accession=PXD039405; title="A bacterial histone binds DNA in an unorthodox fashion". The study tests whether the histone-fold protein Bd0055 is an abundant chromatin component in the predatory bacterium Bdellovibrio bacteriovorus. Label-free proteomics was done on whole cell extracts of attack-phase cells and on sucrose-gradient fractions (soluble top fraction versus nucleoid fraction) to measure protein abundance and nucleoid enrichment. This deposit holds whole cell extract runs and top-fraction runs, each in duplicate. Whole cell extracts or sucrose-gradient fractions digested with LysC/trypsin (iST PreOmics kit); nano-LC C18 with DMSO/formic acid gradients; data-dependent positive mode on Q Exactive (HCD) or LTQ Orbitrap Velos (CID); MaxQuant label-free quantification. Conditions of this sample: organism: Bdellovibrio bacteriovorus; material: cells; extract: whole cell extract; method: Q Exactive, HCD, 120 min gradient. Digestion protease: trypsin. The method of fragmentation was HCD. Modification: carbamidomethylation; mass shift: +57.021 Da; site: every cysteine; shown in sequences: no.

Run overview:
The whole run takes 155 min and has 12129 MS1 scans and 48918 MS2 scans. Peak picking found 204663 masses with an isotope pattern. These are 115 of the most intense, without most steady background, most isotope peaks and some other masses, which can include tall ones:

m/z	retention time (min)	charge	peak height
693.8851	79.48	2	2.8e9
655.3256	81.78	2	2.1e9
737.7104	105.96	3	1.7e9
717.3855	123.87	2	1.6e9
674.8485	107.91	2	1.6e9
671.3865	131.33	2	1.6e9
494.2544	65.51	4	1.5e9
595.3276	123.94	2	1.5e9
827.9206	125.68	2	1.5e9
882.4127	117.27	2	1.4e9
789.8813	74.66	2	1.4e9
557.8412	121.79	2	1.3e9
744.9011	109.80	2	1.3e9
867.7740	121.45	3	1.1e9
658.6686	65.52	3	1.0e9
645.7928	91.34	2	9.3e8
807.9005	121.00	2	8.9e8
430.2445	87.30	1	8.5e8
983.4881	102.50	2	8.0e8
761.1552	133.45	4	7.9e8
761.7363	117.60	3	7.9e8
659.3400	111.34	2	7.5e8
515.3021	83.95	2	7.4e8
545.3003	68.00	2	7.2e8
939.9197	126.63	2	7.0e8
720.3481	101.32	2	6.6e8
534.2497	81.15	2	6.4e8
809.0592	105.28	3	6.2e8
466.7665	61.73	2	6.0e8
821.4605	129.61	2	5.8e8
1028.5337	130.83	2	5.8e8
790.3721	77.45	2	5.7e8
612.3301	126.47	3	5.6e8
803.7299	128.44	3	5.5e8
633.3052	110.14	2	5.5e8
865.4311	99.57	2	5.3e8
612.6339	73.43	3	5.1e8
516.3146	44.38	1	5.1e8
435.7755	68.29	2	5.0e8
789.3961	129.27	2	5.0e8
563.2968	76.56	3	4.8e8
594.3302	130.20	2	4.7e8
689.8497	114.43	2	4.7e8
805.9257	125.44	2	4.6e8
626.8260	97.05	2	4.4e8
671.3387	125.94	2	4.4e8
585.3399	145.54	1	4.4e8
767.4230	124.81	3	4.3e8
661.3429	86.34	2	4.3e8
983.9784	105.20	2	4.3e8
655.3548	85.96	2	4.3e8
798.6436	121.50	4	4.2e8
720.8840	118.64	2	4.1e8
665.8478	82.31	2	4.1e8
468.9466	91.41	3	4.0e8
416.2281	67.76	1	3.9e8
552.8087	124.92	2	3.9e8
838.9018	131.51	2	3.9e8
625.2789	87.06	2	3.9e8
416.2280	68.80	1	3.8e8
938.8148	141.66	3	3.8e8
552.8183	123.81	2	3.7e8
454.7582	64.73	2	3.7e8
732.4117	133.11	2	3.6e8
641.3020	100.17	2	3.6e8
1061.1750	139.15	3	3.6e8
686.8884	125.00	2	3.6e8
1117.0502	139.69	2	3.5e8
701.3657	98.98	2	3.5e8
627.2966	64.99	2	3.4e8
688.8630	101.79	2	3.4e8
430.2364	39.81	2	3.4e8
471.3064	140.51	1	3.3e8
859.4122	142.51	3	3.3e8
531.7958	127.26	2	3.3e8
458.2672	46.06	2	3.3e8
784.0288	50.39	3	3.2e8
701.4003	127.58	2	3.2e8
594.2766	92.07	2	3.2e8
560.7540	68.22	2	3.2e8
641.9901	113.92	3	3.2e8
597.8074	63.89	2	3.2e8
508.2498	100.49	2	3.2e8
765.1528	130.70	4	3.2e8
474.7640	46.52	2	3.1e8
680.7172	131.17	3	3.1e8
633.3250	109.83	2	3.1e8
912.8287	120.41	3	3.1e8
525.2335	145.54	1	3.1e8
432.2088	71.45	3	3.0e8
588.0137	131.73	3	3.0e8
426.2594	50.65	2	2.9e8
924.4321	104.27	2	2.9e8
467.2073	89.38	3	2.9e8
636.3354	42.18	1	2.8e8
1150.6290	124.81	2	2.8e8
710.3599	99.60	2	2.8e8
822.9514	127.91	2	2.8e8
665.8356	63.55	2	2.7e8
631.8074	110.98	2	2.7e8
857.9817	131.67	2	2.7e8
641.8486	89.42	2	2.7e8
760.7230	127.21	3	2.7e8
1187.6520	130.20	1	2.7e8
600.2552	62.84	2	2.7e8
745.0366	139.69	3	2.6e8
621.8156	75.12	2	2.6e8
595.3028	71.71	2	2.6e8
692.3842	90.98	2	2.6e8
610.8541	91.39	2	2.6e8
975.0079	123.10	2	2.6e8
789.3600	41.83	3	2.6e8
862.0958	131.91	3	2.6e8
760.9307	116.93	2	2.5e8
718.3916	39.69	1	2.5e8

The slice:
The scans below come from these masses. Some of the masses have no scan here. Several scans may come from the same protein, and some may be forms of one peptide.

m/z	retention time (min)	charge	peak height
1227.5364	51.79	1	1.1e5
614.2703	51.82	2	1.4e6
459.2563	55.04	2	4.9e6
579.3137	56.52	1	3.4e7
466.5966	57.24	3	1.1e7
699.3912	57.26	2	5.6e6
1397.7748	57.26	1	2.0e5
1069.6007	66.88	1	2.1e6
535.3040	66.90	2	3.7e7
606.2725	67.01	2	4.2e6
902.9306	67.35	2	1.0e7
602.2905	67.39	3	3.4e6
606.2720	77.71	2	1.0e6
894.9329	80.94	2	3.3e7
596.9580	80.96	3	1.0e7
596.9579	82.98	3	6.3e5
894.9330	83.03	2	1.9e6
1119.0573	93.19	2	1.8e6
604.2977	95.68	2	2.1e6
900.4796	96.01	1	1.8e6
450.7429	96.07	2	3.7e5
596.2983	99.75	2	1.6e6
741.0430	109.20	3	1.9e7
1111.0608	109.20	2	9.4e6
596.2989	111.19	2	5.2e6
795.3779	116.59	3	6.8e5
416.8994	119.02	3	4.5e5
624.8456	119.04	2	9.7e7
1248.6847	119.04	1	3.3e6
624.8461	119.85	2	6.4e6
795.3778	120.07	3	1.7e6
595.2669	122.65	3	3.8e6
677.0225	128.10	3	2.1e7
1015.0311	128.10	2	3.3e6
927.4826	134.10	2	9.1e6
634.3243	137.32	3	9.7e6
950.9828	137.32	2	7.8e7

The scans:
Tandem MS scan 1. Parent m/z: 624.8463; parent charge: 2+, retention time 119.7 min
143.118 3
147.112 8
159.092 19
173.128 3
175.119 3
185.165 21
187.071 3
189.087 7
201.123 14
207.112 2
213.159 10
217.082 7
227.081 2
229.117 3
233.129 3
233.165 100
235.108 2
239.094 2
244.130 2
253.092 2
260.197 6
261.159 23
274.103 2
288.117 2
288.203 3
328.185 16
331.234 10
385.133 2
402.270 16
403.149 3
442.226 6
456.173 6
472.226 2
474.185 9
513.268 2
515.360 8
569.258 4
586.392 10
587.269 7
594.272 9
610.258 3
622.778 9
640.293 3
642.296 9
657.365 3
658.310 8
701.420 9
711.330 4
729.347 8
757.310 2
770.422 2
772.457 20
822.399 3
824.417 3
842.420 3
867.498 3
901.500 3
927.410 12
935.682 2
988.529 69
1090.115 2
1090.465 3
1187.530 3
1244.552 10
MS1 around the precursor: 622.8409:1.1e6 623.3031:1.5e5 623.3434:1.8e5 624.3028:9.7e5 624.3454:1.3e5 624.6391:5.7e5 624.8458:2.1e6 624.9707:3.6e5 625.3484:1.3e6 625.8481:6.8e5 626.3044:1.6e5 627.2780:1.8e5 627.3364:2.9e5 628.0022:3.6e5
Assignment: FISEADALAALK (0.99)
Protein: Polyribonucleotide nucleotidyltransferase (pnp, Q6MMS2)
Ions assigned:
147.112 y(1)+
260.197 y(2)+
331.234 y(3)+
402.270 y(4)+
515.360 y(5)+
586.392 y(6)+
701.420 y(7)+
772.457 y(8)+
901.500 y(9)+
988.529 y(10)+
261.159 b(2)+
233.165 a(2)+
173.128 int IS-CO
187.071 int AD
189.087 int SE-CO
201.123 int IS
217.082 int SE
288.117 int SEA
403.149 int SEAD
Apparently also in the isolation window: VLDIWGPYGLDHEDNK, charge 3, m/z 624.30; its peaks: b(2)+ 213.159, b(3)+ 328.185, y(6)+ 757.310, y(10)+ 1187.530, y(11)+ 1244.552

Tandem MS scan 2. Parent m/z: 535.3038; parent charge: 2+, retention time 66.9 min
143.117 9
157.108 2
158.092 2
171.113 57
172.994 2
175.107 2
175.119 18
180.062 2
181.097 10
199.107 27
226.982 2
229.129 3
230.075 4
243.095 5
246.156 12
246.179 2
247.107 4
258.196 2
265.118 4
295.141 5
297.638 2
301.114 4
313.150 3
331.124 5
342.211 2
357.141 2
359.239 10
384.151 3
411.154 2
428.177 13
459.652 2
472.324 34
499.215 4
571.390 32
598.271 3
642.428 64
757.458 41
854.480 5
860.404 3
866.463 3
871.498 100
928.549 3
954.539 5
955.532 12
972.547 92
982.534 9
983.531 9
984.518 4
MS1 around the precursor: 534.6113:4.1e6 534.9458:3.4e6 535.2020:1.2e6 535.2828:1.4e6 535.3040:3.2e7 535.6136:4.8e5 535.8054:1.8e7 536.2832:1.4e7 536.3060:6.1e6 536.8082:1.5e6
Assignment: PTNDAVLIAR (0.99)
Protein: Polyribonucleotide nucleotidyltransferase (pnp, Q6MMS2)
Ions assigned:
175.119 y(1)+
246.156 y(2)+
359.239 y(3)+
472.324 y(4)+
571.390 y(5)+
642.428 y(6)+
757.458 y(7)+
871.498 y(8)+
972.547 y(9)+
199.107 b(2)+
313.150 b(3)+
428.177 b(4)+
499.215 b(5)+
157.108 y(1)-H2O+
158.092 y(1)-NH3+
229.129 y(2)-NH3+
342.211 y(3)-NH3+
854.480 y(8)-NH3+
954.539 y(9)-H2O+
181.097 b(2)-H2O+
295.141 b(3)-H2O+
411.154 b(4)-NH3+
171.113 a(2)+
230.075 int ND
301.114 int NDA
331.124 int TND

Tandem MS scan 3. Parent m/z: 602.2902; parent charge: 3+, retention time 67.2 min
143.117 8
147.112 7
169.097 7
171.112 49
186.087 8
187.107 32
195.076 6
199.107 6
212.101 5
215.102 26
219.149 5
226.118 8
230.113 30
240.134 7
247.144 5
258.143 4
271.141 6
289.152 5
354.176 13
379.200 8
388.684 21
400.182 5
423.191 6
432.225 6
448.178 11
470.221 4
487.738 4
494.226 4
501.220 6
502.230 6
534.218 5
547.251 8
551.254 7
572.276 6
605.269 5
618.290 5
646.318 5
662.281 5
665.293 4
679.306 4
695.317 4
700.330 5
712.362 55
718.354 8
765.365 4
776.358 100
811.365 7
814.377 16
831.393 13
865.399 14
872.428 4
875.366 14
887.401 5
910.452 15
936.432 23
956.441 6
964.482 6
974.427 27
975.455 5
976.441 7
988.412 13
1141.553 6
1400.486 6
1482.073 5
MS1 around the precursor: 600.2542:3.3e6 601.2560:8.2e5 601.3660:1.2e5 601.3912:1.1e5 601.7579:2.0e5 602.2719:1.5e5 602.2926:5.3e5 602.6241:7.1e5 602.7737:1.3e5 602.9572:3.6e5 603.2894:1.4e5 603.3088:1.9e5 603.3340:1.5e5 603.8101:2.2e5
Assignment: VDGQFVANPTPQQM[Oxidation]EK (0.99)
Protein: Polyribonucleotide nucleotidyltransferase (pnp, Q6MMS2)
Ions assigned:
147.112 y(1)+
423.191 y(3)+
212.101 y(3)++
551.254 y(4)+
679.306 y(5)+
776.358 y(6)+
388.684 y(6)++
487.738 y(8)++
215.102 b(2)+
400.182 b(4)+
547.251 b(5)+
646.318 b(6)+
831.393 b(8)+
258.143 y(2)-H2O+
534.218 y(4)-NH3+
662.281 y(5)-NH3+
712.362 y(6)-CH4SO+
956.441 y(8)-H2O+
700.330 b(7)-NH3+
814.377 b(8)-NH3+
187.107 a(2)+
143.117 int VA-CO
171.112 int VA
186.087 int GQ
199.107 int PT
219.149 int FV-CO
226.118 int PQ
247.144 int FV
354.176 int PQQ
432.225 int GQFV
Apparently also in the isolation window: TQVSM[Oxidation]FDMTK, charge 2, m/z 602.27; its peaks: b(2)+ 230.113, y(3)+ 379.200, y(4)+ 494.226, y(7)+ 875.366, y(8)+ 974.427

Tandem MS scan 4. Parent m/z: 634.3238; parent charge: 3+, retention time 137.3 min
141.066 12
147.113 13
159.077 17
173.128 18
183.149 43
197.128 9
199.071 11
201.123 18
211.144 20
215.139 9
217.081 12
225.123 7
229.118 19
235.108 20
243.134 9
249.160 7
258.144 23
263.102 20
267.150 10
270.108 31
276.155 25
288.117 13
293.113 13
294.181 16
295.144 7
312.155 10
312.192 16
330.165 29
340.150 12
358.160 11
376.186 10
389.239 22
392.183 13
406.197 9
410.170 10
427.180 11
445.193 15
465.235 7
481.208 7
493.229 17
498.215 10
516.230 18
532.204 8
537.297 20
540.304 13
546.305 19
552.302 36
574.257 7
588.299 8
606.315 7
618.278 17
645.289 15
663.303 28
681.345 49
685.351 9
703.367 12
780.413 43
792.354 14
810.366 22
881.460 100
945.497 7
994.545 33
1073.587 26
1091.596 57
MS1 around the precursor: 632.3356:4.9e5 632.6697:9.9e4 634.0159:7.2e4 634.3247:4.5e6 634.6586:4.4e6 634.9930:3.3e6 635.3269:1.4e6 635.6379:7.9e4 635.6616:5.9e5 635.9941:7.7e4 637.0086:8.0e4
Assignment: ASELDFFPLTVEYIEK (0.99)
Protein: Polyribonucleotide nucleotidyltransferase (pnp, Q6MMS2)
Ions assigned:
147.113 y(1)+
276.155 y(2)+
389.239 y(3)+
552.302 y(4)+
681.345 y(5)+
780.413 y(6)+
881.460 y(7)+
994.545 y(8)+
1091.596 y(9)+
546.305 y(9)++
159.077 b(2)+
288.117 b(3)+
516.230 b(5)+
663.303 b(6)+
810.366 b(7)+
258.144 y(2)-H2O+
1073.587 y(9)-H2O+
537.297 y(9)-H2O++
141.066 b(2)-H2O+
270.108 b(3)-H2O+
498.215 b(5)-H2O+
645.289 b(6)-H2O+
792.354 b(7)-H2O+
173.128 int TV-CO
183.149 int PL-CO
197.128 int LT-H2O
199.071 int SE-H2O
201.123 int TV
211.144 int PL
215.139 int LT
217.081 int SE
225.123 int EL-H2O
229.118 int LD
235.108 int DF-CO
243.134 int EL
263.102 int DF
267.150 int FF-CO
293.113 int EY
294.181 int PLT-H2O
295.144 int FF
312.155 int SEL-H2O
312.192 int PLT
330.165 int SEL
340.150 int ELD-H2O
358.160 int ELD
376.186 int LDF
392.183 int VEY
406.197 int EYI
410.170 int DFF
445.193 int SELD
493.229 int TVEY
540.304 int PLTVE
703.367 int PLTVEY

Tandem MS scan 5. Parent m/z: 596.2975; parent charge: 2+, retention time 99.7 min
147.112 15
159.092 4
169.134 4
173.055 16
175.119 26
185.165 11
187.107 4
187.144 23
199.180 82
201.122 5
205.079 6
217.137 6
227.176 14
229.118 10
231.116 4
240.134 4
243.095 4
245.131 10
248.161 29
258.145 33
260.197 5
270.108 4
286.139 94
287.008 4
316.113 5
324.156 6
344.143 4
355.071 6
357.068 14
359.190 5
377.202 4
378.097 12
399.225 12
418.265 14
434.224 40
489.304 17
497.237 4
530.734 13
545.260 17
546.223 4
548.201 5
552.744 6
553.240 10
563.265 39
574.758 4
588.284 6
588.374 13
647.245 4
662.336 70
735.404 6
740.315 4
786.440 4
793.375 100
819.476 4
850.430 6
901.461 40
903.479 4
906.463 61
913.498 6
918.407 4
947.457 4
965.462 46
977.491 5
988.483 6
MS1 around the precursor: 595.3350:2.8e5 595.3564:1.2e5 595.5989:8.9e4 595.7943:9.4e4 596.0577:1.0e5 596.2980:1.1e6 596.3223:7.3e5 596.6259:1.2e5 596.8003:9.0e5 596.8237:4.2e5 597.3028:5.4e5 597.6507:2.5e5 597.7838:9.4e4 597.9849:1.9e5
Assignment: N[Deamidated]GLLMVEGETK (0.98)
Protein: Polyribonucleotide nucleotidyltransferase (pnp, Q6MMS2)
Ions assigned:
147.112 y(1)+
248.161 y(2)+
377.202 y(3)+
434.224 y(4)+
563.265 y(5)+
662.336 y(6)+
793.375 y(7)+
906.463 y(8)+
173.055 b(2)+
286.139 b(3)+
399.225 b(4)+
359.190 y(3)-H2O+
545.260 y(5)-H2O+
258.145 a(3)+
199.180 int LL-CO
201.122 int VE-CO
217.137 int LM-CO
227.176 int LL
229.118 int VE
231.116 int MV
245.131 int LM
316.113 int EGE

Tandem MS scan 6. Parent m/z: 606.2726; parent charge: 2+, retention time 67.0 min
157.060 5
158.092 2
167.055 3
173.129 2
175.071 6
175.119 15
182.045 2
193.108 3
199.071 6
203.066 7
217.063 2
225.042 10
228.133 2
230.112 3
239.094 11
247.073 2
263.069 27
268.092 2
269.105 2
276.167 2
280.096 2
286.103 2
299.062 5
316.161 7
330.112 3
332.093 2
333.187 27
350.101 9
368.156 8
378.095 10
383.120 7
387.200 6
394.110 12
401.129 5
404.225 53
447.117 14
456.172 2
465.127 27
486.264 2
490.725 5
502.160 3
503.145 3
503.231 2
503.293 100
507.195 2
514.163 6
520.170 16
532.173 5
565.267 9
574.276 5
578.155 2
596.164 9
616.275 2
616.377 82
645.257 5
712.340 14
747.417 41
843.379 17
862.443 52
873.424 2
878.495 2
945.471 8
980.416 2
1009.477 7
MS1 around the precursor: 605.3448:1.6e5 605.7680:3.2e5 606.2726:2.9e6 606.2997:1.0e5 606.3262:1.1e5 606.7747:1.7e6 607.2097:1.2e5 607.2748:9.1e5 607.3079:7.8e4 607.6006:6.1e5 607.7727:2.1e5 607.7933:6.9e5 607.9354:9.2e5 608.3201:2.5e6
Assignment: SDM[Oxidation]DMIVAGTR (0.99)
Protein: Polyribonucleotide nucleotidyltransferase (pnp, Q6MMS2)
Ions assigned:
175.119 y(1)+
276.167 y(2)+
333.187 y(3)+
404.225 y(4)+
503.293 y(5)+
616.377 y(6)+
747.417 y(7)+
862.443 y(8)+
1009.477 y(9)+
203.066 b(2)+
350.101 b(3)+
465.127 b(4)+
596.164 b(5)+
158.092 y(1)-NH3+
316.161 y(3)-NH3+
387.200 y(4)-NH3+
486.264 y(5)-NH3+
286.103 b(3)-CH4SO+
332.093 b(3)-H2O+
401.129 b(4)-CH4SO+
447.117 b(4)-H2O+
532.173 b(5)-CH4SO+
578.155 b(5)-H2O+
645.257 b(6)-CH4SO+
175.071 a(2)+
574.276 prec-CH4SO++
228.133 int VAG
230.112 int AGT
247.073 int DM
263.069 int DM[Oxidation]
378.095 int DM[Oxidation]D
394.110 int M[Oxidation]DM
507.195 int M[Oxidation]DMI

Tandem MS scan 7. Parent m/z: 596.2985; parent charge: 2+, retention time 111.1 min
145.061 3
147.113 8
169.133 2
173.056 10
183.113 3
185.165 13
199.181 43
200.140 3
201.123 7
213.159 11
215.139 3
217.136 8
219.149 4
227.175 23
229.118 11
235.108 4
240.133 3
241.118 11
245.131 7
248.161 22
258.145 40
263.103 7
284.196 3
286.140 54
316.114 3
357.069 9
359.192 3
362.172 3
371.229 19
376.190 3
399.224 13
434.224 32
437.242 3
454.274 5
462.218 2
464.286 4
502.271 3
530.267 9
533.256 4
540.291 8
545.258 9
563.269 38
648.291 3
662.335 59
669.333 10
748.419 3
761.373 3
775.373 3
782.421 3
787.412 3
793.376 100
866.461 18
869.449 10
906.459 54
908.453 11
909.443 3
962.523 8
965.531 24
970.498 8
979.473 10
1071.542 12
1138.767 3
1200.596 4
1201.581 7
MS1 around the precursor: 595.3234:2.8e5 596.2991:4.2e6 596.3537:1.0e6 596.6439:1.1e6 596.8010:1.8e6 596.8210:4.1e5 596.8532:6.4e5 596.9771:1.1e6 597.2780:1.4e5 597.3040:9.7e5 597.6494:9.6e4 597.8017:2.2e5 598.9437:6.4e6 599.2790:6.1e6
The same precursor as scan 5, but 11 min later. The peaks in common include that scan's b(4)+, y(1)+, y(2)+, y(4)+, y(5)+, y(6)+, y(7)+ and y(8)+.
Assignment: N[Deamidated]GLLMVEGETK (0.99)
Protein: Polyribonucleotide nucleotidyltransferase (pnp, Q6MMS2)
Ions assigned:
147.113 y(1)+
248.161 y(2)+
434.224 y(4)+
563.269 y(5)+
662.335 y(6)+
793.376 y(7)+
906.459 y(8)+
173.056 b(2)+
286.140 b(3)+
399.224 b(4)+
530.267 b(5)+
359.192 y(3)-H2O+
545.258 y(5)-H2O+
145.061 a(2)+
258.145 a(3)+
371.229 a(4)+
502.271 a(5)+
199.181 int LL-CO
201.123 int VE-CO
217.136 int LM-CO
227.175 int LL
229.118 int VE
245.131 int LM
284.196 int GLL
316.114 int EGE

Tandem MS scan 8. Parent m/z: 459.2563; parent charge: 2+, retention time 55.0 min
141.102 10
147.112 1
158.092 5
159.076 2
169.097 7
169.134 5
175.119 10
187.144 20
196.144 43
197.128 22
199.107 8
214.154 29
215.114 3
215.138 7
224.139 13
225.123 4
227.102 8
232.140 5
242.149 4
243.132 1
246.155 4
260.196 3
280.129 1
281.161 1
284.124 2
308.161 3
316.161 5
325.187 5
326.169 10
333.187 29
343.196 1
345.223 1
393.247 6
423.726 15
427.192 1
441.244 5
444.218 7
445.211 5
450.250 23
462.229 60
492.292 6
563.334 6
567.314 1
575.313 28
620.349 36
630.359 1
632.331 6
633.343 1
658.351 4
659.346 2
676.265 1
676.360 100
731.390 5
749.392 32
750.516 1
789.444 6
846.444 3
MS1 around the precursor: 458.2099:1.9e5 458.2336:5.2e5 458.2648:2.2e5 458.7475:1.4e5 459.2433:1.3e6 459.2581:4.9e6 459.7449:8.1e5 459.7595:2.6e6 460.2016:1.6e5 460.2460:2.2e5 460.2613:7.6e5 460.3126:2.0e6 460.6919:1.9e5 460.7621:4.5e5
Assignment: QITIETGR (0.99)
Protein: Polyribonucleotide nucleotidyltransferase (pnp, Q6MMS2)
Ions assigned:
175.119 y(1)+
232.140 y(2)+
333.187 y(3)+
462.229 y(4)+
575.313 y(5)+
676.360 y(6)+
789.444 y(7)+
242.149 b(2)+
343.196 b(3)+
158.092 y(1)-NH3+
215.114 y(2)-NH3+
316.161 y(3)-NH3+
444.218 y(4)-H2O+
658.351 y(6)-H2O+
224.139 b(2)-H2O+
225.123 b(2)-NH3+
325.187 b(3)-H2O+
326.169 b(3)-NH3+
567.314 b(5)-H2O+
214.154 a(2)+
450.250 prec-H2O++
159.076 int TG
187.144 int IT-CO
197.128 int IT-H2O
215.138 int IT
243.132 int IE
Apparently also in the isolation window: APEGAFVAR, charge 2, m/z 459.25; its peaks: b(2)+ 169.097, y(2)+ 246.155, y(3)+ 345.223, y(4)+ 492.292, y(6)+ 620.349, y(7)+ 749.392, y(8)+ 846.444

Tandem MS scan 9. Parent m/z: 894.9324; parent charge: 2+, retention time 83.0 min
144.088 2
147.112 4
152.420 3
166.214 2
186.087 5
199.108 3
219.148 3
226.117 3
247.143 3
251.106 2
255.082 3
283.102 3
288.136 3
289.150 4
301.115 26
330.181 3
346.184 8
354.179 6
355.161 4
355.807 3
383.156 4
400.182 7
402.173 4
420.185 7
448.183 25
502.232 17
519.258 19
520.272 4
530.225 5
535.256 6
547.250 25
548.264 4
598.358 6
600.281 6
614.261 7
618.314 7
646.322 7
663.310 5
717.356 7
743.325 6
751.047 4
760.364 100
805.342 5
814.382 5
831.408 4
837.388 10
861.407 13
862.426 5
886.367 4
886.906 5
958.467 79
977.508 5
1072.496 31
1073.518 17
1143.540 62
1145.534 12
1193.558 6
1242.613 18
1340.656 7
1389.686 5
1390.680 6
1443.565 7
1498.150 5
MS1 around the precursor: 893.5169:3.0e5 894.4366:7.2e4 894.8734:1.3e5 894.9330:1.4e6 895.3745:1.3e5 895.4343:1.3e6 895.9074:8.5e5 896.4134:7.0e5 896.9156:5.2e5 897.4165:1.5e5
Compared with scan 3, the neutral mass is about 16.00 Da lighter. Recurring here: scan 3's b(4)+, b(5)+, b(6)+, b(8)+ and y(1)+. Shifted by that mass: that scan's y(4)+ to 535.256, y(5)+ to 663.310, y(6)+ to 760.364.
Assignment: VDGQFVANPTPQQMEK (0.99)
Protein: Polyribonucleotide nucleotidyltransferase (pnp, Q6MMS2)
Ions assigned:
147.112 y(1)+
535.256 y(4)+
663.310 y(5)+
760.364 y(6)+
861.407 y(7)+
958.467 y(8)+
1072.496 y(9)+
1143.540 y(10)+
1242.613 y(11)+
1389.686 y(12)+
400.182 b(4)+
547.250 b(5)+
646.322 b(6)+
717.356 b(7)+
831.408 b(8)+
743.325 y(6)-NH3+
383.156 b(4)-NH3+
530.225 b(5)-NH3+
814.382 b(8)-NH3+
519.258 a(5)+
186.087 int GQ
199.108 int PT
219.148 int FV-CO
226.117 int PQ
247.143 int FV
301.115 int DGQ
354.179 int PQQ
448.183 int DGQF
614.261 int PQQME
1390.680 y(12)+ iso1

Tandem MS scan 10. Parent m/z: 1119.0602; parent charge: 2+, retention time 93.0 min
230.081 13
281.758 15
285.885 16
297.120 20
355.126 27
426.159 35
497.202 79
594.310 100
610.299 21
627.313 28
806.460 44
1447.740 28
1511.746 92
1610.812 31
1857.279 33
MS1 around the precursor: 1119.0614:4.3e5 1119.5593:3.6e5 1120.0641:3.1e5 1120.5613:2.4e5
Assignment: QADGAALVSSGNNM[Oxidation]VLVTATSSK (0.60)
Protein: Polyribonucleotide nucleotidyltransferase (pnp, Q6MMS2), if the peptide is right
Ions assigned:
594.310 y(6)+
806.460 y(8)+
1511.746 y(15)+
1610.812 y(16)+
627.313 b(7)+
1447.740 y(15)-CH4SO+
297.120 b(3)-H2O+
355.126 b(4)-NH3+
426.159 b(5)-NH3+
497.202 b(6)-NH3+

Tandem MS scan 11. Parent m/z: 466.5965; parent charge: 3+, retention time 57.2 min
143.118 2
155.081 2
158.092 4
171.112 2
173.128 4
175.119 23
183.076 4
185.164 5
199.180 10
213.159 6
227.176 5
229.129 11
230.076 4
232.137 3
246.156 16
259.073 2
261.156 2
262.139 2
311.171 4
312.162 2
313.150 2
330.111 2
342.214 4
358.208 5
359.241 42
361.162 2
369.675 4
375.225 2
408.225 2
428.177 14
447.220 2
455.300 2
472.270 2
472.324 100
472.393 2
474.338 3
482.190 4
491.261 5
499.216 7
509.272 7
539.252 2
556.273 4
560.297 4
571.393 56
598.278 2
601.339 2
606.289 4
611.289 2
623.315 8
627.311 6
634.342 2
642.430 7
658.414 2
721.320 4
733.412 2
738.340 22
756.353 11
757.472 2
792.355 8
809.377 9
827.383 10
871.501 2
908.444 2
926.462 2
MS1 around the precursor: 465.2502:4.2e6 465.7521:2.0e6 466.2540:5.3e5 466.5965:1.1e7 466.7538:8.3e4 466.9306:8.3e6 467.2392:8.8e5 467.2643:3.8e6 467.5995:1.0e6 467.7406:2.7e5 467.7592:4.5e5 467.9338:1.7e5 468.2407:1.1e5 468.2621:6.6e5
Compared with scan 2, this peptide measures about 328.17 Da heavier. The peaks in common include that scan's y(1)+, y(2)+, y(3)+, y(4)+, y(5)+, y(6)+ and y(8)+. Shifted by that mass: that scan's b(4)+ to 756.353 (b(7)+ here), b(5)+ to 827.383 (b(8)+ here).
Assignment: EAKPTNDAVLIAR (0.99)
Protein: Polyribonucleotide nucleotidyltransferase (pnp, Q6MMS2)
Ions assigned:
175.119 y(1)+
246.156 y(2)+
359.241 y(3)+
472.324 y(4)+
571.393 y(5)+
642.430 y(6)+
871.501 y(8)+
756.353 b(7)+
827.383 b(8)+
926.462 b(9)+
158.092 y(1)-NH3+
229.129 y(2)-NH3+
342.214 y(3)-NH3+
455.300 y(4)-NH3+
183.076 b(2)-H2O+
311.171 b(3)-H2O+
408.225 b(4)-H2O+
509.272 b(5)-H2O+
623.315 b(6)-H2O+
312.162 b(6)-H2O++
738.340 b(7)-H2O+
369.675 b(7)-H2O++
809.377 b(8)-H2O+
908.444 b(9)-H2O+
143.118 int AV-CO
171.112 int AV
185.164 int VL-CO
199.180 int LI-CO
213.159 int VL
227.176 int LI
230.076 int ND
313.150 int PTN
428.177 int PTND
499.216 int PTNDA

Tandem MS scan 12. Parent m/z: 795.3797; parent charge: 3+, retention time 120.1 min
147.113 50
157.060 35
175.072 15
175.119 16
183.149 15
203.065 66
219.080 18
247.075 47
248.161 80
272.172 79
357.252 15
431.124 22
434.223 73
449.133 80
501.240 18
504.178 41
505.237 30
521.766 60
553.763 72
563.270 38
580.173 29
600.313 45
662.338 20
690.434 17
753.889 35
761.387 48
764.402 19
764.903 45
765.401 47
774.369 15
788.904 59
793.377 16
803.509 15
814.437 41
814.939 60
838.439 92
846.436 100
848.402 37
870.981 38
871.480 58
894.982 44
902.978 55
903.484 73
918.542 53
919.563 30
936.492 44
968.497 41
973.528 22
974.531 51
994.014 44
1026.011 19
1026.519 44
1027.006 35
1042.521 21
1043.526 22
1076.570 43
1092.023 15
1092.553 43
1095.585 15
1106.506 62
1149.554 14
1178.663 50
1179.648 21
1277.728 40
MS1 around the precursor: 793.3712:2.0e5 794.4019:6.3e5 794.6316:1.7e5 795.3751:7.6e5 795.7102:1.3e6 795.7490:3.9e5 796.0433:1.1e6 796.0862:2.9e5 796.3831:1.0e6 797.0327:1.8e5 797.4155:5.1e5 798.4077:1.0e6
Against scan 7, the neutral mass is about 1192.53 Da heavier. Shared peaks include scan 7's y(1)+, y(2)+, y(4)+, y(5)+ and y(6)+.
Assignment: SDMDMIVAGTRN[Deamidated]GLLM[Oxidation]VEGETK (0.65); SDMDM[Oxidation]IVAGTRN[Deamidated]GLLMVEGETK (0.30)
Protein: Polyribonucleotide nucleotidyltransferase (pnp, Q6MMS2)
Ions assigned (first sequence):
147.113 y(1)+
248.161 y(2)+
434.223 y(4)+
563.270 y(5)+
662.338 y(6)+
1092.553 y(10)+
761.387 y(14)++
846.436 y(16)++
902.978 y(17)++
968.497 y(18)++
1026.011 y(19)++
203.065 b(2)+
449.133 b(4)+
580.173 b(5)+
814.437 y(16)-CH4SO++
870.981 y(17)-CH4SO++
936.492 y(18)-CH4SO++
994.014 y(19)-CH4SO++
431.124 b(4)-H2O+
175.072 a(2)+
814.939 y(16)-CH4SO++ iso1
871.480 y(17)-CH4SO++ iso1
903.484 y(17)++ iso1
1026.519 y(19)++ iso1

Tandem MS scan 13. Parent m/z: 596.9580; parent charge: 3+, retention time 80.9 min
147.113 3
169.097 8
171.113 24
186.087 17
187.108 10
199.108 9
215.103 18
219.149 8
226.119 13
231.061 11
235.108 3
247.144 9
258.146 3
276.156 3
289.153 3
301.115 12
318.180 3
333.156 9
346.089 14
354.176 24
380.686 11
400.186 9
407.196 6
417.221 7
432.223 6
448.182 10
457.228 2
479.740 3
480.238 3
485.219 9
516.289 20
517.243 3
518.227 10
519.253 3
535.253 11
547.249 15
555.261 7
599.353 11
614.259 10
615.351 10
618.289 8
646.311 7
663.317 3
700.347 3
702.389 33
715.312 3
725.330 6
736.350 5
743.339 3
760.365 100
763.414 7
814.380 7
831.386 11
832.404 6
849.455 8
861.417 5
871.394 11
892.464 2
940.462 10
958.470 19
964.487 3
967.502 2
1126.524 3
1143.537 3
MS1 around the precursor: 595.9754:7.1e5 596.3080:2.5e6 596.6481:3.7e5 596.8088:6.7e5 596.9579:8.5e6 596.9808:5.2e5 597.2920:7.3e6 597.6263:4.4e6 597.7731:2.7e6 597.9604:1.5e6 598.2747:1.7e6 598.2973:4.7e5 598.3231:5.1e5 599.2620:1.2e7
Same neutral mass as scan 9, at another charge, but 2 min earlier. The peaks in common include that scan's b(6)+, y(1)+, y(4)+, y(5)+, y(6)+, y(7)+, y(8)+ and y(10)+.
Assignment: VDGQFVANPTPQQMEK (0.99)
Protein: Polyribonucleotide nucleotidyltransferase (pnp, Q6MMS2)
Ions assigned:
147.113 y(1)+
276.156 y(2)+
407.196 y(3)+
535.253 y(4)+
663.317 y(5)+
760.365 y(6)+
380.686 y(6)++
861.417 y(7)+
958.470 y(8)+
479.740 y(8)++
1143.537 y(10)+
215.103 b(2)+
400.186 b(4)+
547.249 b(5)+
646.311 b(6)+
831.386 b(8)+
258.146 y(2)-H2O+
517.243 y(4)-H2O+
518.227 y(4)-NH3+
743.339 y(6)-NH3+
940.462 y(8)-H2O+
1126.524 y(10)-NH3+
814.380 b(8)-NH3+
187.108 a(2)+
519.253 a(5)+
171.113 int VA
186.087 int GQ
199.108 int PT
219.149 int FV-CO
226.119 int PQ
247.144 int FV
301.115 int DGQ
318.180 int FVA
333.156 int GQF
354.176 int PQQ
432.223 int GQFV
448.182 int DGQF
485.219 int PQQM
614.259 int PQQME
480.238 y(8)++ iso1
Apparently also in the isolation window: DDDFSVVQNR, charge 2, m/z 597.77; its peaks: b(2)+ 231.061, b(3)+ 346.089, y(3)+ 417.221, y(4)+ 516.289, y(6)+ 702.389, y(7)+ 849.455, y(8)+ 964.487

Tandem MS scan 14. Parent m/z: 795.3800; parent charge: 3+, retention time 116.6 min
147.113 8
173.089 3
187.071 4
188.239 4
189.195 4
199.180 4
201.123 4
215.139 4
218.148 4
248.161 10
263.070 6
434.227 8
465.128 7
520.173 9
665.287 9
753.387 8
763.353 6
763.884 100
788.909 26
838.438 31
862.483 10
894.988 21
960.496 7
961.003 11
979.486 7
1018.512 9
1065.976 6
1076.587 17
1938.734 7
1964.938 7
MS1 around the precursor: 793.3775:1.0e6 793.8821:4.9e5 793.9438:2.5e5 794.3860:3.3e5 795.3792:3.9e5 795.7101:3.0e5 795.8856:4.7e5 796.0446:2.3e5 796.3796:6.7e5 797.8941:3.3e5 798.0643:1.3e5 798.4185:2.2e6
Compared with scan 7, the neutral mass is about 1192.54 Da heavier. Recurring here: that scan's y(1)+, y(2)+ and y(4)+.
Assignment: SDM[Oxidation]DMIVAGTRN[Deamidated]GLLMVEGETK (0.75)
Protein: Polyribonucleotide nucleotidyltransferase (pnp, Q6MMS2), if the peptide is right
Ions assigned:
147.113 y(1)+
248.161 y(2)+
434.227 y(4)+
753.387 y(14)++
788.909 y(15)++
838.438 y(16)++
894.988 y(17)++
960.496 y(18)++
465.128 b(4)+
961.003 y(18)++ iso1

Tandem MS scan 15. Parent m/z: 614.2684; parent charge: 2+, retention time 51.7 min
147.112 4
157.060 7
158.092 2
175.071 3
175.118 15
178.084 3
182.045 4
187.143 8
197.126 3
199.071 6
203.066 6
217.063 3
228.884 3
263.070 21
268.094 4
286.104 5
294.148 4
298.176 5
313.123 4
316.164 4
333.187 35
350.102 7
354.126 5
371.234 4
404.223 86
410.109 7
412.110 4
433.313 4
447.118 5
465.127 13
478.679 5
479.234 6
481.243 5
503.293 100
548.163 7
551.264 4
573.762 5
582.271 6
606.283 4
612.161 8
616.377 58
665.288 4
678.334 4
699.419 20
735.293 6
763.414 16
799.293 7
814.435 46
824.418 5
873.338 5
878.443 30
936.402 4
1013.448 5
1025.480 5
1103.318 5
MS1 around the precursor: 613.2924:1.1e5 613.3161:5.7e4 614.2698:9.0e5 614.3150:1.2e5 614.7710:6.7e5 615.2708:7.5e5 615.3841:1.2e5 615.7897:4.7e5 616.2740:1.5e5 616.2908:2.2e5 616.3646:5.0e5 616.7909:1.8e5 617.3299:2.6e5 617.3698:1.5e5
Compared with scan 6, this peptide measures about 15.99 Da heavier. The peaks in common include scan 6's b(2)+, b(3)+, b(4)+, y(1)+, y(3)+, y(4)+, y(5)+ and y(6)+. Moved by the same mass: scan 6's b(5)+ to 612.161, y(7)+ to 763.414, y(8)+ to 878.443, y(9)+ to 1025.480.
Assignment: SDM[Oxidation]DM[Oxidation]IVAGTR (0.99)
Protein: Polyribonucleotide nucleotidyltransferase (pnp, Q6MMS2)
Ions assigned:
175.118 y(1)+
333.187 y(3)+
404.223 y(4)+
503.293 y(5)+
616.377 y(6)+
763.414 y(7)+
878.443 y(8)+
1025.480 y(9)+
203.066 b(2)+
350.102 b(3)+
465.127 b(4)+
612.161 b(5)+
158.092 y(1)-NH3+
316.164 y(3)-NH3+
814.435 y(8)-CH4SO+
286.104 b(3)-CH4SO+
447.118 b(4)-H2O+
548.163 b(5)-CH4SO+
175.071 a(2)+
582.271 prec-CH4SO++
263.070 int DM[Oxidation]

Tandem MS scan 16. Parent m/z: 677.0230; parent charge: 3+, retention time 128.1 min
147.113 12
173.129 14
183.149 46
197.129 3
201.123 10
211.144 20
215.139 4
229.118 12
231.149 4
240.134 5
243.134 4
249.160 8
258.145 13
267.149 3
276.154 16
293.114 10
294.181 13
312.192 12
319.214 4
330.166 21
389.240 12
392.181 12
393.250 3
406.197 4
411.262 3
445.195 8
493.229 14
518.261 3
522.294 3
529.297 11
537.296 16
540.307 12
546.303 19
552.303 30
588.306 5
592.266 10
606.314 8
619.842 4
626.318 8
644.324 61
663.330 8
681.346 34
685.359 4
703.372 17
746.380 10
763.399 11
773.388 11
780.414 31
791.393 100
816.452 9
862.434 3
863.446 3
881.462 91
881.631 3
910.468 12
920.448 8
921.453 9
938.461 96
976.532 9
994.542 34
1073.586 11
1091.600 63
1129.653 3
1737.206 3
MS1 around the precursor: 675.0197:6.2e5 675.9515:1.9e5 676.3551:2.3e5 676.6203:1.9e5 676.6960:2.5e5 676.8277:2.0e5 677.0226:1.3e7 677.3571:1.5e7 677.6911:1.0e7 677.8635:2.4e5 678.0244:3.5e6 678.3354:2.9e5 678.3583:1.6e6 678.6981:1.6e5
Compared with scan 4, the neutral mass is about 128.10 Da heavier. The peaks in common include that scan's y(3)+, y(4)+, y(5)+, y(6)+, y(7)+, y(8)+, y(9)+ and y(9)++. Shifted by that mass: that scan's b(5)+ to 644.324 (b(6)+ here), b(6)+ to 791.393 (b(7)+ here), b(7)+ to 938.461 (b(8)+ here).
Assignment: KASELDFFPLTVEYIEK (0.99)
Protein: Polyribonucleotide nucleotidyltransferase (pnp, Q6MMS2)
Ions assigned:
147.113 y(1)+
276.154 y(2)+
389.240 y(3)+
552.303 y(4)+
681.346 y(5)+
780.414 y(6)+
881.462 y(7)+
994.542 y(8)+
1091.600 y(9)+
546.303 y(9)++
619.842 y(10)++
529.297 b(5)+
644.324 b(6)+
791.393 b(7)+
938.461 b(8)+
518.261 b(9)++
258.145 y(2)-H2O+
663.330 y(5)-H2O+
863.446 y(7)-H2O+
976.532 y(8)-H2O+
1073.586 y(9)-H2O+
537.296 y(9)-H2O++
626.318 b(6)-H2O+
773.388 b(7)-H2O+
920.448 b(8)-H2O+
763.399 a(7)+
910.468 a(8)+
173.129 int TV-CO
183.149 int PL-CO
197.129 int LT-H2O
201.123 int TV
211.144 int PL
215.139 int LT
229.118 int LD
243.134 int EL
293.114 int EY
294.181 int PLT-H2O
312.192 int PLT
330.166 int SEL
392.181 int VEY
406.197 int EYI
411.262 int PLTV
445.195 int SELD
493.229 int TVEY
540.307 int PLTVE

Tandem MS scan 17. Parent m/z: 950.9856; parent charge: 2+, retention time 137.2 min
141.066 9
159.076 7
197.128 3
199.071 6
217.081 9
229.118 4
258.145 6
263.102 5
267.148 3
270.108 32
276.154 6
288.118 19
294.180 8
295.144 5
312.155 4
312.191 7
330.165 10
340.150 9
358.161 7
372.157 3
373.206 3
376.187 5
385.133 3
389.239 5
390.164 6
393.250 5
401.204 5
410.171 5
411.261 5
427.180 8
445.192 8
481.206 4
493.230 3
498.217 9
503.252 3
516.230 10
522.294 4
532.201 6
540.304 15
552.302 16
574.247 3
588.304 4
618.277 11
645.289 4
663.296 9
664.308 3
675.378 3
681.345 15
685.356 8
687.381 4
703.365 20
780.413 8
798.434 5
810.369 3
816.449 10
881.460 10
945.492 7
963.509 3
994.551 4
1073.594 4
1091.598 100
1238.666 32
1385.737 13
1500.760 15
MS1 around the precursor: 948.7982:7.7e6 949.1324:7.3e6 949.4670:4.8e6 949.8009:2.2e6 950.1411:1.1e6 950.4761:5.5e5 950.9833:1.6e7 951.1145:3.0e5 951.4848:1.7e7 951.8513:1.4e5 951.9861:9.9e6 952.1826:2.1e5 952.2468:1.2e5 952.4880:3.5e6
Same neutral mass as scan 4, at another charge and at about the same time. The peaks in common include that scan's y(2)+, y(3)+, y(4)+, y(5)+, y(6)+, y(7)+, y(8)+ and y(9)+.
Assignment: ASELDFFPLTVEYIEK (0.99)
Protein: Polyribonucleotide nucleotidyltransferase (pnp, Q6MMS2)
Ions assigned:
276.154 y(2)+
389.239 y(3)+
552.302 y(4)+
681.345 y(5)+
780.413 y(6)+
881.460 y(7)+
994.551 y(8)+
1091.598 y(9)+
1238.666 y(10)+
1385.737 y(11)+
1500.760 y(12)+
159.076 b(2)+
288.118 b(3)+
401.204 b(4)+
516.230 b(5)+
663.296 b(6)+
810.369 b(7)+
258.145 y(2)-H2O+
1073.594 y(9)-H2O+
141.066 b(2)-H2O+
270.108 b(3)-H2O+
498.217 b(5)-H2O+
645.289 b(6)-H2O+
373.206 a(4)+
199.071 int SE-H2O
217.081 int SE
229.118 int LD
263.102 int DF
267.148 int FF-CO
294.180 int PLT-H2O
295.144 int FF
312.155 int SEL-H2O
312.191 int PLT
330.165 int SEL
340.150 int ELD-H2O
358.161 int ELD
376.187 int LDF
410.171 int DFF
411.261 int PLTV
445.192 int SELD
493.230 int TVEY
540.304 int PLTVE
703.365 int PLTVEY

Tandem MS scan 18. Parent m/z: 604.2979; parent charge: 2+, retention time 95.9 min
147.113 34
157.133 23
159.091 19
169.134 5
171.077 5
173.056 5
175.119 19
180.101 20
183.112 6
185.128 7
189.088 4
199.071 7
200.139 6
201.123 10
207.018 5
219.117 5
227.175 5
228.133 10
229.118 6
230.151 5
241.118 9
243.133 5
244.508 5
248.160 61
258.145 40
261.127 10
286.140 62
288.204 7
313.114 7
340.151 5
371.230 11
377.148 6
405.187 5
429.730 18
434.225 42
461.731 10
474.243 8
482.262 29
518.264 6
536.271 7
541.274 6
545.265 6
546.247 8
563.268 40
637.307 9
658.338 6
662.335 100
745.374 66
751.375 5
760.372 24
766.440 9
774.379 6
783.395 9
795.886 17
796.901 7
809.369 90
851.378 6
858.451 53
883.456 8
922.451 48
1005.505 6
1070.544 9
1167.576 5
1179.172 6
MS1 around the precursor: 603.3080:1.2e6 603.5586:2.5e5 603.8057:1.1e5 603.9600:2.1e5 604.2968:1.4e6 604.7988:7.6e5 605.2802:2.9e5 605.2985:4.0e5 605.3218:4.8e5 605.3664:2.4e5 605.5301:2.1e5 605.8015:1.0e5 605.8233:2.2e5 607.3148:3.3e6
Relative to scan 7, the neutral mass is about 16.00 Da heavier. Recurring here: scan 7's b(2)+, b(3)+, y(1)+, y(2)+, y(4)+, y(5)+ and y(6)+. Shifted by that mass: that scan's y(7)+ to 809.369, y(8)+ to 922.451.
Assignment: N[Deamidated]GLLM[Oxidation]VEGETK (0.98)
Protein: Polyribonucleotide nucleotidyltransferase (pnp, Q6MMS2)
Ions assigned:
147.113 y(1)+
248.160 y(2)+
434.225 y(4)+
563.268 y(5)+
662.335 y(6)+
809.369 y(7)+
405.187 y(7)++
922.451 y(8)+
461.731 y(8)++
173.056 b(2)+
286.140 b(3)+
774.379 b(7)+
230.151 y(2)-H2O+
546.247 y(5)-NH3+
745.374 y(7)-CH4SO+
858.451 y(8)-CH4SO+
429.730 y(8)-CH4SO++
482.262 b(5)-CH4SO+
258.145 a(3)+
201.123 int VE-CO
227.175 int LL
229.118 int VE
261.127 int LM[Oxidation]

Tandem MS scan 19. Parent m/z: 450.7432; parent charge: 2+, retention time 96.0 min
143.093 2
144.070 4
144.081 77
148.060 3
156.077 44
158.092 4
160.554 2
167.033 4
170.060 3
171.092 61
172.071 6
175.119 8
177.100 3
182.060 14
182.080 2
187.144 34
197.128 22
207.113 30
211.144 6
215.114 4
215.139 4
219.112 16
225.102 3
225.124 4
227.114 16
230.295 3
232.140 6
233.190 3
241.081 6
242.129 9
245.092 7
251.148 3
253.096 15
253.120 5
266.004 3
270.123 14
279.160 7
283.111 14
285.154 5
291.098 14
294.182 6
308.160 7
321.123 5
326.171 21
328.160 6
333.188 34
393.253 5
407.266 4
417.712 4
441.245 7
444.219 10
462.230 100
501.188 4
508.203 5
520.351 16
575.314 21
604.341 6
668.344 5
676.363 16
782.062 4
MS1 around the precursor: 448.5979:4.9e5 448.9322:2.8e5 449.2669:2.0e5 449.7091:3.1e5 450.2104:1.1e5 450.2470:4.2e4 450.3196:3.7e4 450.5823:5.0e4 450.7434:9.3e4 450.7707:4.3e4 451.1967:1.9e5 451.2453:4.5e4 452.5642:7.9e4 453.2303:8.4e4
Against scan 8, this peptide measures about 17.03 Da lighter. Recurring here: scan 8's y(1)+, y(2)+, y(3)+, y(4)+, y(5)+ and y(6)+. Shifted by that mass: that scan's b(2)+ to 225.124, b(3)+ to 326.171.
Assignment: [Gln->pyro-Glu]-QITIETGR (0.99)
Protein: Polyribonucleotide nucleotidyltransferase (pnp, Q6MMS2)
Ions assigned:
175.119 y(1)+
232.140 y(2)+
333.188 y(3)+
462.230 y(4)+
575.314 y(5)+
676.363 y(6)+
225.124 b(2)+
326.171 b(3)+
158.092 y(1)-NH3+
215.114 y(2)-NH3+
444.219 y(4)-H2O+
207.113 b(2)-H2O+
308.160 b(3)-H2O+
197.128 a(2)+

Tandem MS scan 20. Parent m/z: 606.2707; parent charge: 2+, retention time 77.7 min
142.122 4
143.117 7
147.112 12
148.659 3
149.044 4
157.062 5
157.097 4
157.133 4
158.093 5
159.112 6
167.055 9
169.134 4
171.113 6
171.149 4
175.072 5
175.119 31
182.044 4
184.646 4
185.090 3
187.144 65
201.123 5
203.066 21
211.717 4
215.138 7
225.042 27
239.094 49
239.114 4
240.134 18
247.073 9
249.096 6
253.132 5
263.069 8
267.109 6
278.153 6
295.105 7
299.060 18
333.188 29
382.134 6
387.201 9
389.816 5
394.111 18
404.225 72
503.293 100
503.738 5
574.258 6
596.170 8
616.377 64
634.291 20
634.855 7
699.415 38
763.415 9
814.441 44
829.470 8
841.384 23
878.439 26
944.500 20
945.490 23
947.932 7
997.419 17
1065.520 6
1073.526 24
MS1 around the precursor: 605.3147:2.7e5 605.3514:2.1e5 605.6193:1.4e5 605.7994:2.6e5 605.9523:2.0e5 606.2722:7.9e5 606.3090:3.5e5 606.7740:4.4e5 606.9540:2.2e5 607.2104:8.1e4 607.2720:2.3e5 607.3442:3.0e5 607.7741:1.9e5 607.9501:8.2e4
Same precursor as scan 6, but 11 min later. A modification may sit on another residue here, which would move the fragments between the two sites. Shared peaks include that scan's b(2)+, b(5)+, y(1)+, y(3)+, y(4)+, y(5)+ and y(6)+.
Assignment: SDMDM[Oxidation]IVAGTR (0.99)
Protein: Polyribonucleotide nucleotidyltransferase (pnp, Q6MMS2)
Ions assigned:
175.119 y(1)+
333.188 y(3)+
404.225 y(4)+
503.293 y(5)+
616.377 y(6)+
763.415 y(7)+
878.439 y(8)+
203.066 b(2)+
596.170 b(5)+
158.093 y(1)-NH3+
387.201 y(4)-NH3+
699.415 y(7)-CH4SO+
814.441 y(8)-CH4SO+
175.072 a(2)+
394.111 int MDM[Oxidation]

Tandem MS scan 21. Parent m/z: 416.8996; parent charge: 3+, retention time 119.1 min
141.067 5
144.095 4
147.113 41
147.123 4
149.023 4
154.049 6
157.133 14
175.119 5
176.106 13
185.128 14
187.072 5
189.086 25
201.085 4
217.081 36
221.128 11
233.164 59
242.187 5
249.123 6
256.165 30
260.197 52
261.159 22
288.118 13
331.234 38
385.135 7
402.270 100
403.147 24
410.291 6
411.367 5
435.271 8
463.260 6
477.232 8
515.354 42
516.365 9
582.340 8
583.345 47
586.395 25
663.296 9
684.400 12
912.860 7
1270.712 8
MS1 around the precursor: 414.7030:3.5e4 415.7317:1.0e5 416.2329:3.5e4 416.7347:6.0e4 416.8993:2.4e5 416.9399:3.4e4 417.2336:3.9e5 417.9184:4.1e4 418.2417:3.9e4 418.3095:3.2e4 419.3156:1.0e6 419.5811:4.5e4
Same neutral mass as scan 1, in a different charge state. The peaks in common include scan 1's b(2)+, y(1)+, y(2)+, y(3)+, y(4)+, y(5)+ and y(6)+.
Assignment: FISEADALAALK (0.99)
Protein: Polyribonucleotide nucleotidyltransferase (pnp, Q6MMS2)
Ions assigned:
147.113 y(1)+
260.197 y(2)+
331.234 y(3)+
402.270 y(4)+
515.354 y(5)+
586.395 y(6)+
261.159 b(2)+
477.232 b(4)+
663.296 b(6)+
242.187 y(2)-H2O+
684.400 y(7)-NH3+
233.164 a(2)+
157.133 int AL-CO
185.128 int AL
187.072 int AD
189.086 int SE-CO
201.085 int EA
217.081 int SE
256.165 int ALA
288.118 int SEA
403.147 int SEAD

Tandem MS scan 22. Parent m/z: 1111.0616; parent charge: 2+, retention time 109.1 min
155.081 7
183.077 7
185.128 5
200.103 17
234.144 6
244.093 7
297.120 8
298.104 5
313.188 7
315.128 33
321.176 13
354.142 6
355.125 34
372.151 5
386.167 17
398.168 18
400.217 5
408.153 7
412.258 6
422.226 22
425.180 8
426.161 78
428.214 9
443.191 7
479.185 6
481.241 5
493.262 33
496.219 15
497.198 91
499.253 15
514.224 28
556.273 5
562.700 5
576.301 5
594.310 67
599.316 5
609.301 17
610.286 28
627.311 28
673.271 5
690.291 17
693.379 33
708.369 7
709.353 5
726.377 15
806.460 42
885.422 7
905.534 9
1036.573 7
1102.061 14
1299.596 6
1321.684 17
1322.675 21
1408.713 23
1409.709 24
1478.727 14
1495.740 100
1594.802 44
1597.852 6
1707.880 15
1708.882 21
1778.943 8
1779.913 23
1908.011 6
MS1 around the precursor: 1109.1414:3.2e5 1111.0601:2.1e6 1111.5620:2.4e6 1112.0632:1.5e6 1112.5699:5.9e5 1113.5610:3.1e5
Assignment: QADGAALVSSGNNMVLVTATSSK (0.99)
Protein: Polyribonucleotide nucleotidyltransferase (pnp, Q6MMS2)
Ions assigned:
234.144 y(2)+
321.176 y(3)+
422.226 y(4)+
493.262 y(5)+
594.310 y(6)+
693.379 y(7)+
806.460 y(8)+
905.534 y(9)+
1036.573 y(10)+
1321.684 y(13)+
1408.713 y(14)+
1495.740 y(15)+
1594.802 y(16)+
1707.880 y(17)+
1778.943 y(18)+
200.103 b(2)+
315.128 b(3)+
372.151 b(4)+
443.191 b(5)+
514.224 b(6)+
627.311 b(7)+
726.377 b(8)+
576.301 y(6)-H2O+
1478.727 y(15)-NH3+
183.077 b(2)-NH3+
297.120 b(3)-H2O+
298.104 b(3)-NH3+
354.142 b(4)-H2O+
355.125 b(4)-NH3+
425.180 b(5)-H2O+
426.161 b(5)-NH3+
496.219 b(6)-H2O+
497.198 b(6)-NH3+
609.301 b(7)-H2O+
610.286 b(7)-NH3+
708.369 b(8)-H2O+
709.353 b(8)-NH3+
599.316 a(7)+
1102.061 prec-H2O++
185.128 int AL
244.093 int ADG
313.188 int GAAL
1409.709 y(14)+ iso1
1708.882 y(17)+ iso1

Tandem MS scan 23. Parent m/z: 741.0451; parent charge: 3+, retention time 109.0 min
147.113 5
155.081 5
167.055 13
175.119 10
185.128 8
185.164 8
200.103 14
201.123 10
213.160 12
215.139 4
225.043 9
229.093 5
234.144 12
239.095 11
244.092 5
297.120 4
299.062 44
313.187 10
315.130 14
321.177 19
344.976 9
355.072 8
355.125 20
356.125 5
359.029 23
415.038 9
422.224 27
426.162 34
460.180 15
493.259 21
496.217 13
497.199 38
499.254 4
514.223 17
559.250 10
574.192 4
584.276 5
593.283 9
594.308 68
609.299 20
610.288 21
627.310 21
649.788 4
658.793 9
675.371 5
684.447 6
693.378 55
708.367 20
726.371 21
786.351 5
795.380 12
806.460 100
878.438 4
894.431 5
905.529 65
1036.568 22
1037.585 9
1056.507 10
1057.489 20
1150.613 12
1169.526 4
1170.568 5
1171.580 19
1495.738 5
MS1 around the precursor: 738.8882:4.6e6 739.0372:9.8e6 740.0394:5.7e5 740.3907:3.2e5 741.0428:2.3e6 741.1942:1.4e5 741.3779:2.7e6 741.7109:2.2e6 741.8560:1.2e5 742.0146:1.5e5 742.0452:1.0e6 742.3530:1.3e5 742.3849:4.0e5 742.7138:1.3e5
The same neutral mass as scan 22, at another charge and at about the same time. The peaks in common include scan 22's y(4)+, y(5)+, y(6)+, y(7)+, y(8)+, y(9)+, y(10)+ and y(15)+.
Assignment: QADGAALVSSGNNMVLVTATSSK (0.99)
Protein: Polyribonucleotide nucleotidyltransferase (pnp, Q6MMS2)
Ions assigned:
147.113 y(1)+
234.144 y(2)+
321.177 y(3)+
422.224 y(4)+
493.259 y(5)+
594.308 y(6)+
693.378 y(7)+
806.460 y(8)+
905.529 y(9)+
1036.568 y(10)+
1150.613 y(11)+
1495.738 y(15)+
200.103 b(2)+
315.130 b(3)+
514.223 b(6)+
627.310 b(7)+
726.371 b(8)+
675.371 y(7)-H2O+
297.120 b(3)-H2O+
355.125 b(4)-NH3+
426.162 b(5)-NH3+
496.217 b(6)-H2O+
497.199 b(6)-NH3+
609.299 b(7)-H2O+
610.288 b(7)-NH3+
708.367 b(8)-H2O+
185.128 int AL
185.164 int LV-CO
201.123 int VT
213.160 int LV
229.093 int NN
244.092 int ADG
313.187 int GAAL

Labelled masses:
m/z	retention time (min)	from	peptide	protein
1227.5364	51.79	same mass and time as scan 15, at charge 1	SDM[Oxidation]DM[Oxidation]IVAGTR	pnp
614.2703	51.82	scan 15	SDM[Oxidation]DM[Oxidation]IVAGTR	pnp
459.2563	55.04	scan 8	QITIETGR	pnp
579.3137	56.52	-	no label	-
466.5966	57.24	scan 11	EAKPTNDAVLIAR	pnp
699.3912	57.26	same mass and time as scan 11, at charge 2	EAKPTNDAVLIAR	pnp
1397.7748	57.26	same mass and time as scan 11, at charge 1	EAKPTNDAVLIAR	pnp
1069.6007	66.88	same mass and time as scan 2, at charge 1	PTNDAVLIAR	pnp
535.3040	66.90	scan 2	PTNDAVLIAR	pnp
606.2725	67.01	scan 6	SDM[Oxidation]DMIVAGTR	pnp
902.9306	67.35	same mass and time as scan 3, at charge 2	VDGQFVANPTPQQM[Oxidation]EK	pnp
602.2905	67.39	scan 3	VDGQFVANPTPQQM[Oxidation]EK	pnp
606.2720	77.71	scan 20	SDMDM[Oxidation]IVAGTR	pnp
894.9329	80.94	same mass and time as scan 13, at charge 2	VDGQFVANPTPQQMEK	pnp
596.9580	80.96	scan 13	VDGQFVANPTPQQMEK	pnp
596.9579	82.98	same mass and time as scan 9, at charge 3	VDGQFVANPTPQQMEK	pnp
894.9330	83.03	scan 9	VDGQFVANPTPQQMEK	pnp
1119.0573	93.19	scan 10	QADGAALVSSGNNM[Oxidation]VLVTATSSK (uncertain)	pnp, if the peptide is right
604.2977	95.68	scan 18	N[Deamidated]GLLM[Oxidation]VEGETK	pnp
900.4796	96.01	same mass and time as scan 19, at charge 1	[Gln->pyro-Glu]-QITIETGR	pnp
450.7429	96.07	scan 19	[Gln->pyro-Glu]-QITIETGR	pnp
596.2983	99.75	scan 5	N[Deamidated]GLLMVEGETK	pnp
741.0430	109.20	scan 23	QADGAALVSSGNNMVLVTATSSK	pnp
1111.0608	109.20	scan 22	QADGAALVSSGNNMVLVTATSSK	pnp
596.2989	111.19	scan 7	N[Deamidated]GLLMVEGETK	pnp
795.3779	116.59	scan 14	SDM[Oxidation]DMIVAGTRN[Deamidated]GLLMVEGETK (uncertain)	pnp, if the peptide is right
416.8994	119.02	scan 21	FISEADALAALK	pnp
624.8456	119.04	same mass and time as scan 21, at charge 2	FISEADALAALK	pnp
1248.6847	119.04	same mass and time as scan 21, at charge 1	FISEADALAALK	pnp
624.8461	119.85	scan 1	FISEADALAALK	pnp
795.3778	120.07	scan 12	SDMDMIVAGTRN[Deamidated]GLLM[Oxidation]VEGETK (site uncertain)	pnp
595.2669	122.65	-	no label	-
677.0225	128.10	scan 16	KASELDFFPLTVEYIEK	pnp
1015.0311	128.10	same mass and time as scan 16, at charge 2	KASELDFFPLTVEYIEK	pnp
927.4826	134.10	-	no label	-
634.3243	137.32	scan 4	ASELDFFPLTVEYIEK	pnp
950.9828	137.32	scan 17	ASELDFFPLTVEYIEK	pnp

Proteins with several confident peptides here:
- Scans 1, 2, 3, 4, 5, 6, 7, 8, 9, 11, 12, 13, 15, 16, 17, 18, 19, 20, 21, 22 and 23: 11 peptides of Polyribonucleotide nucleotidyltransferase (pnp, Q6MMS2). These scans cover residues 13-20, 24-63, 78-90 and 154-203 of its 697 residues. Scans 10 and 14 may belong here too.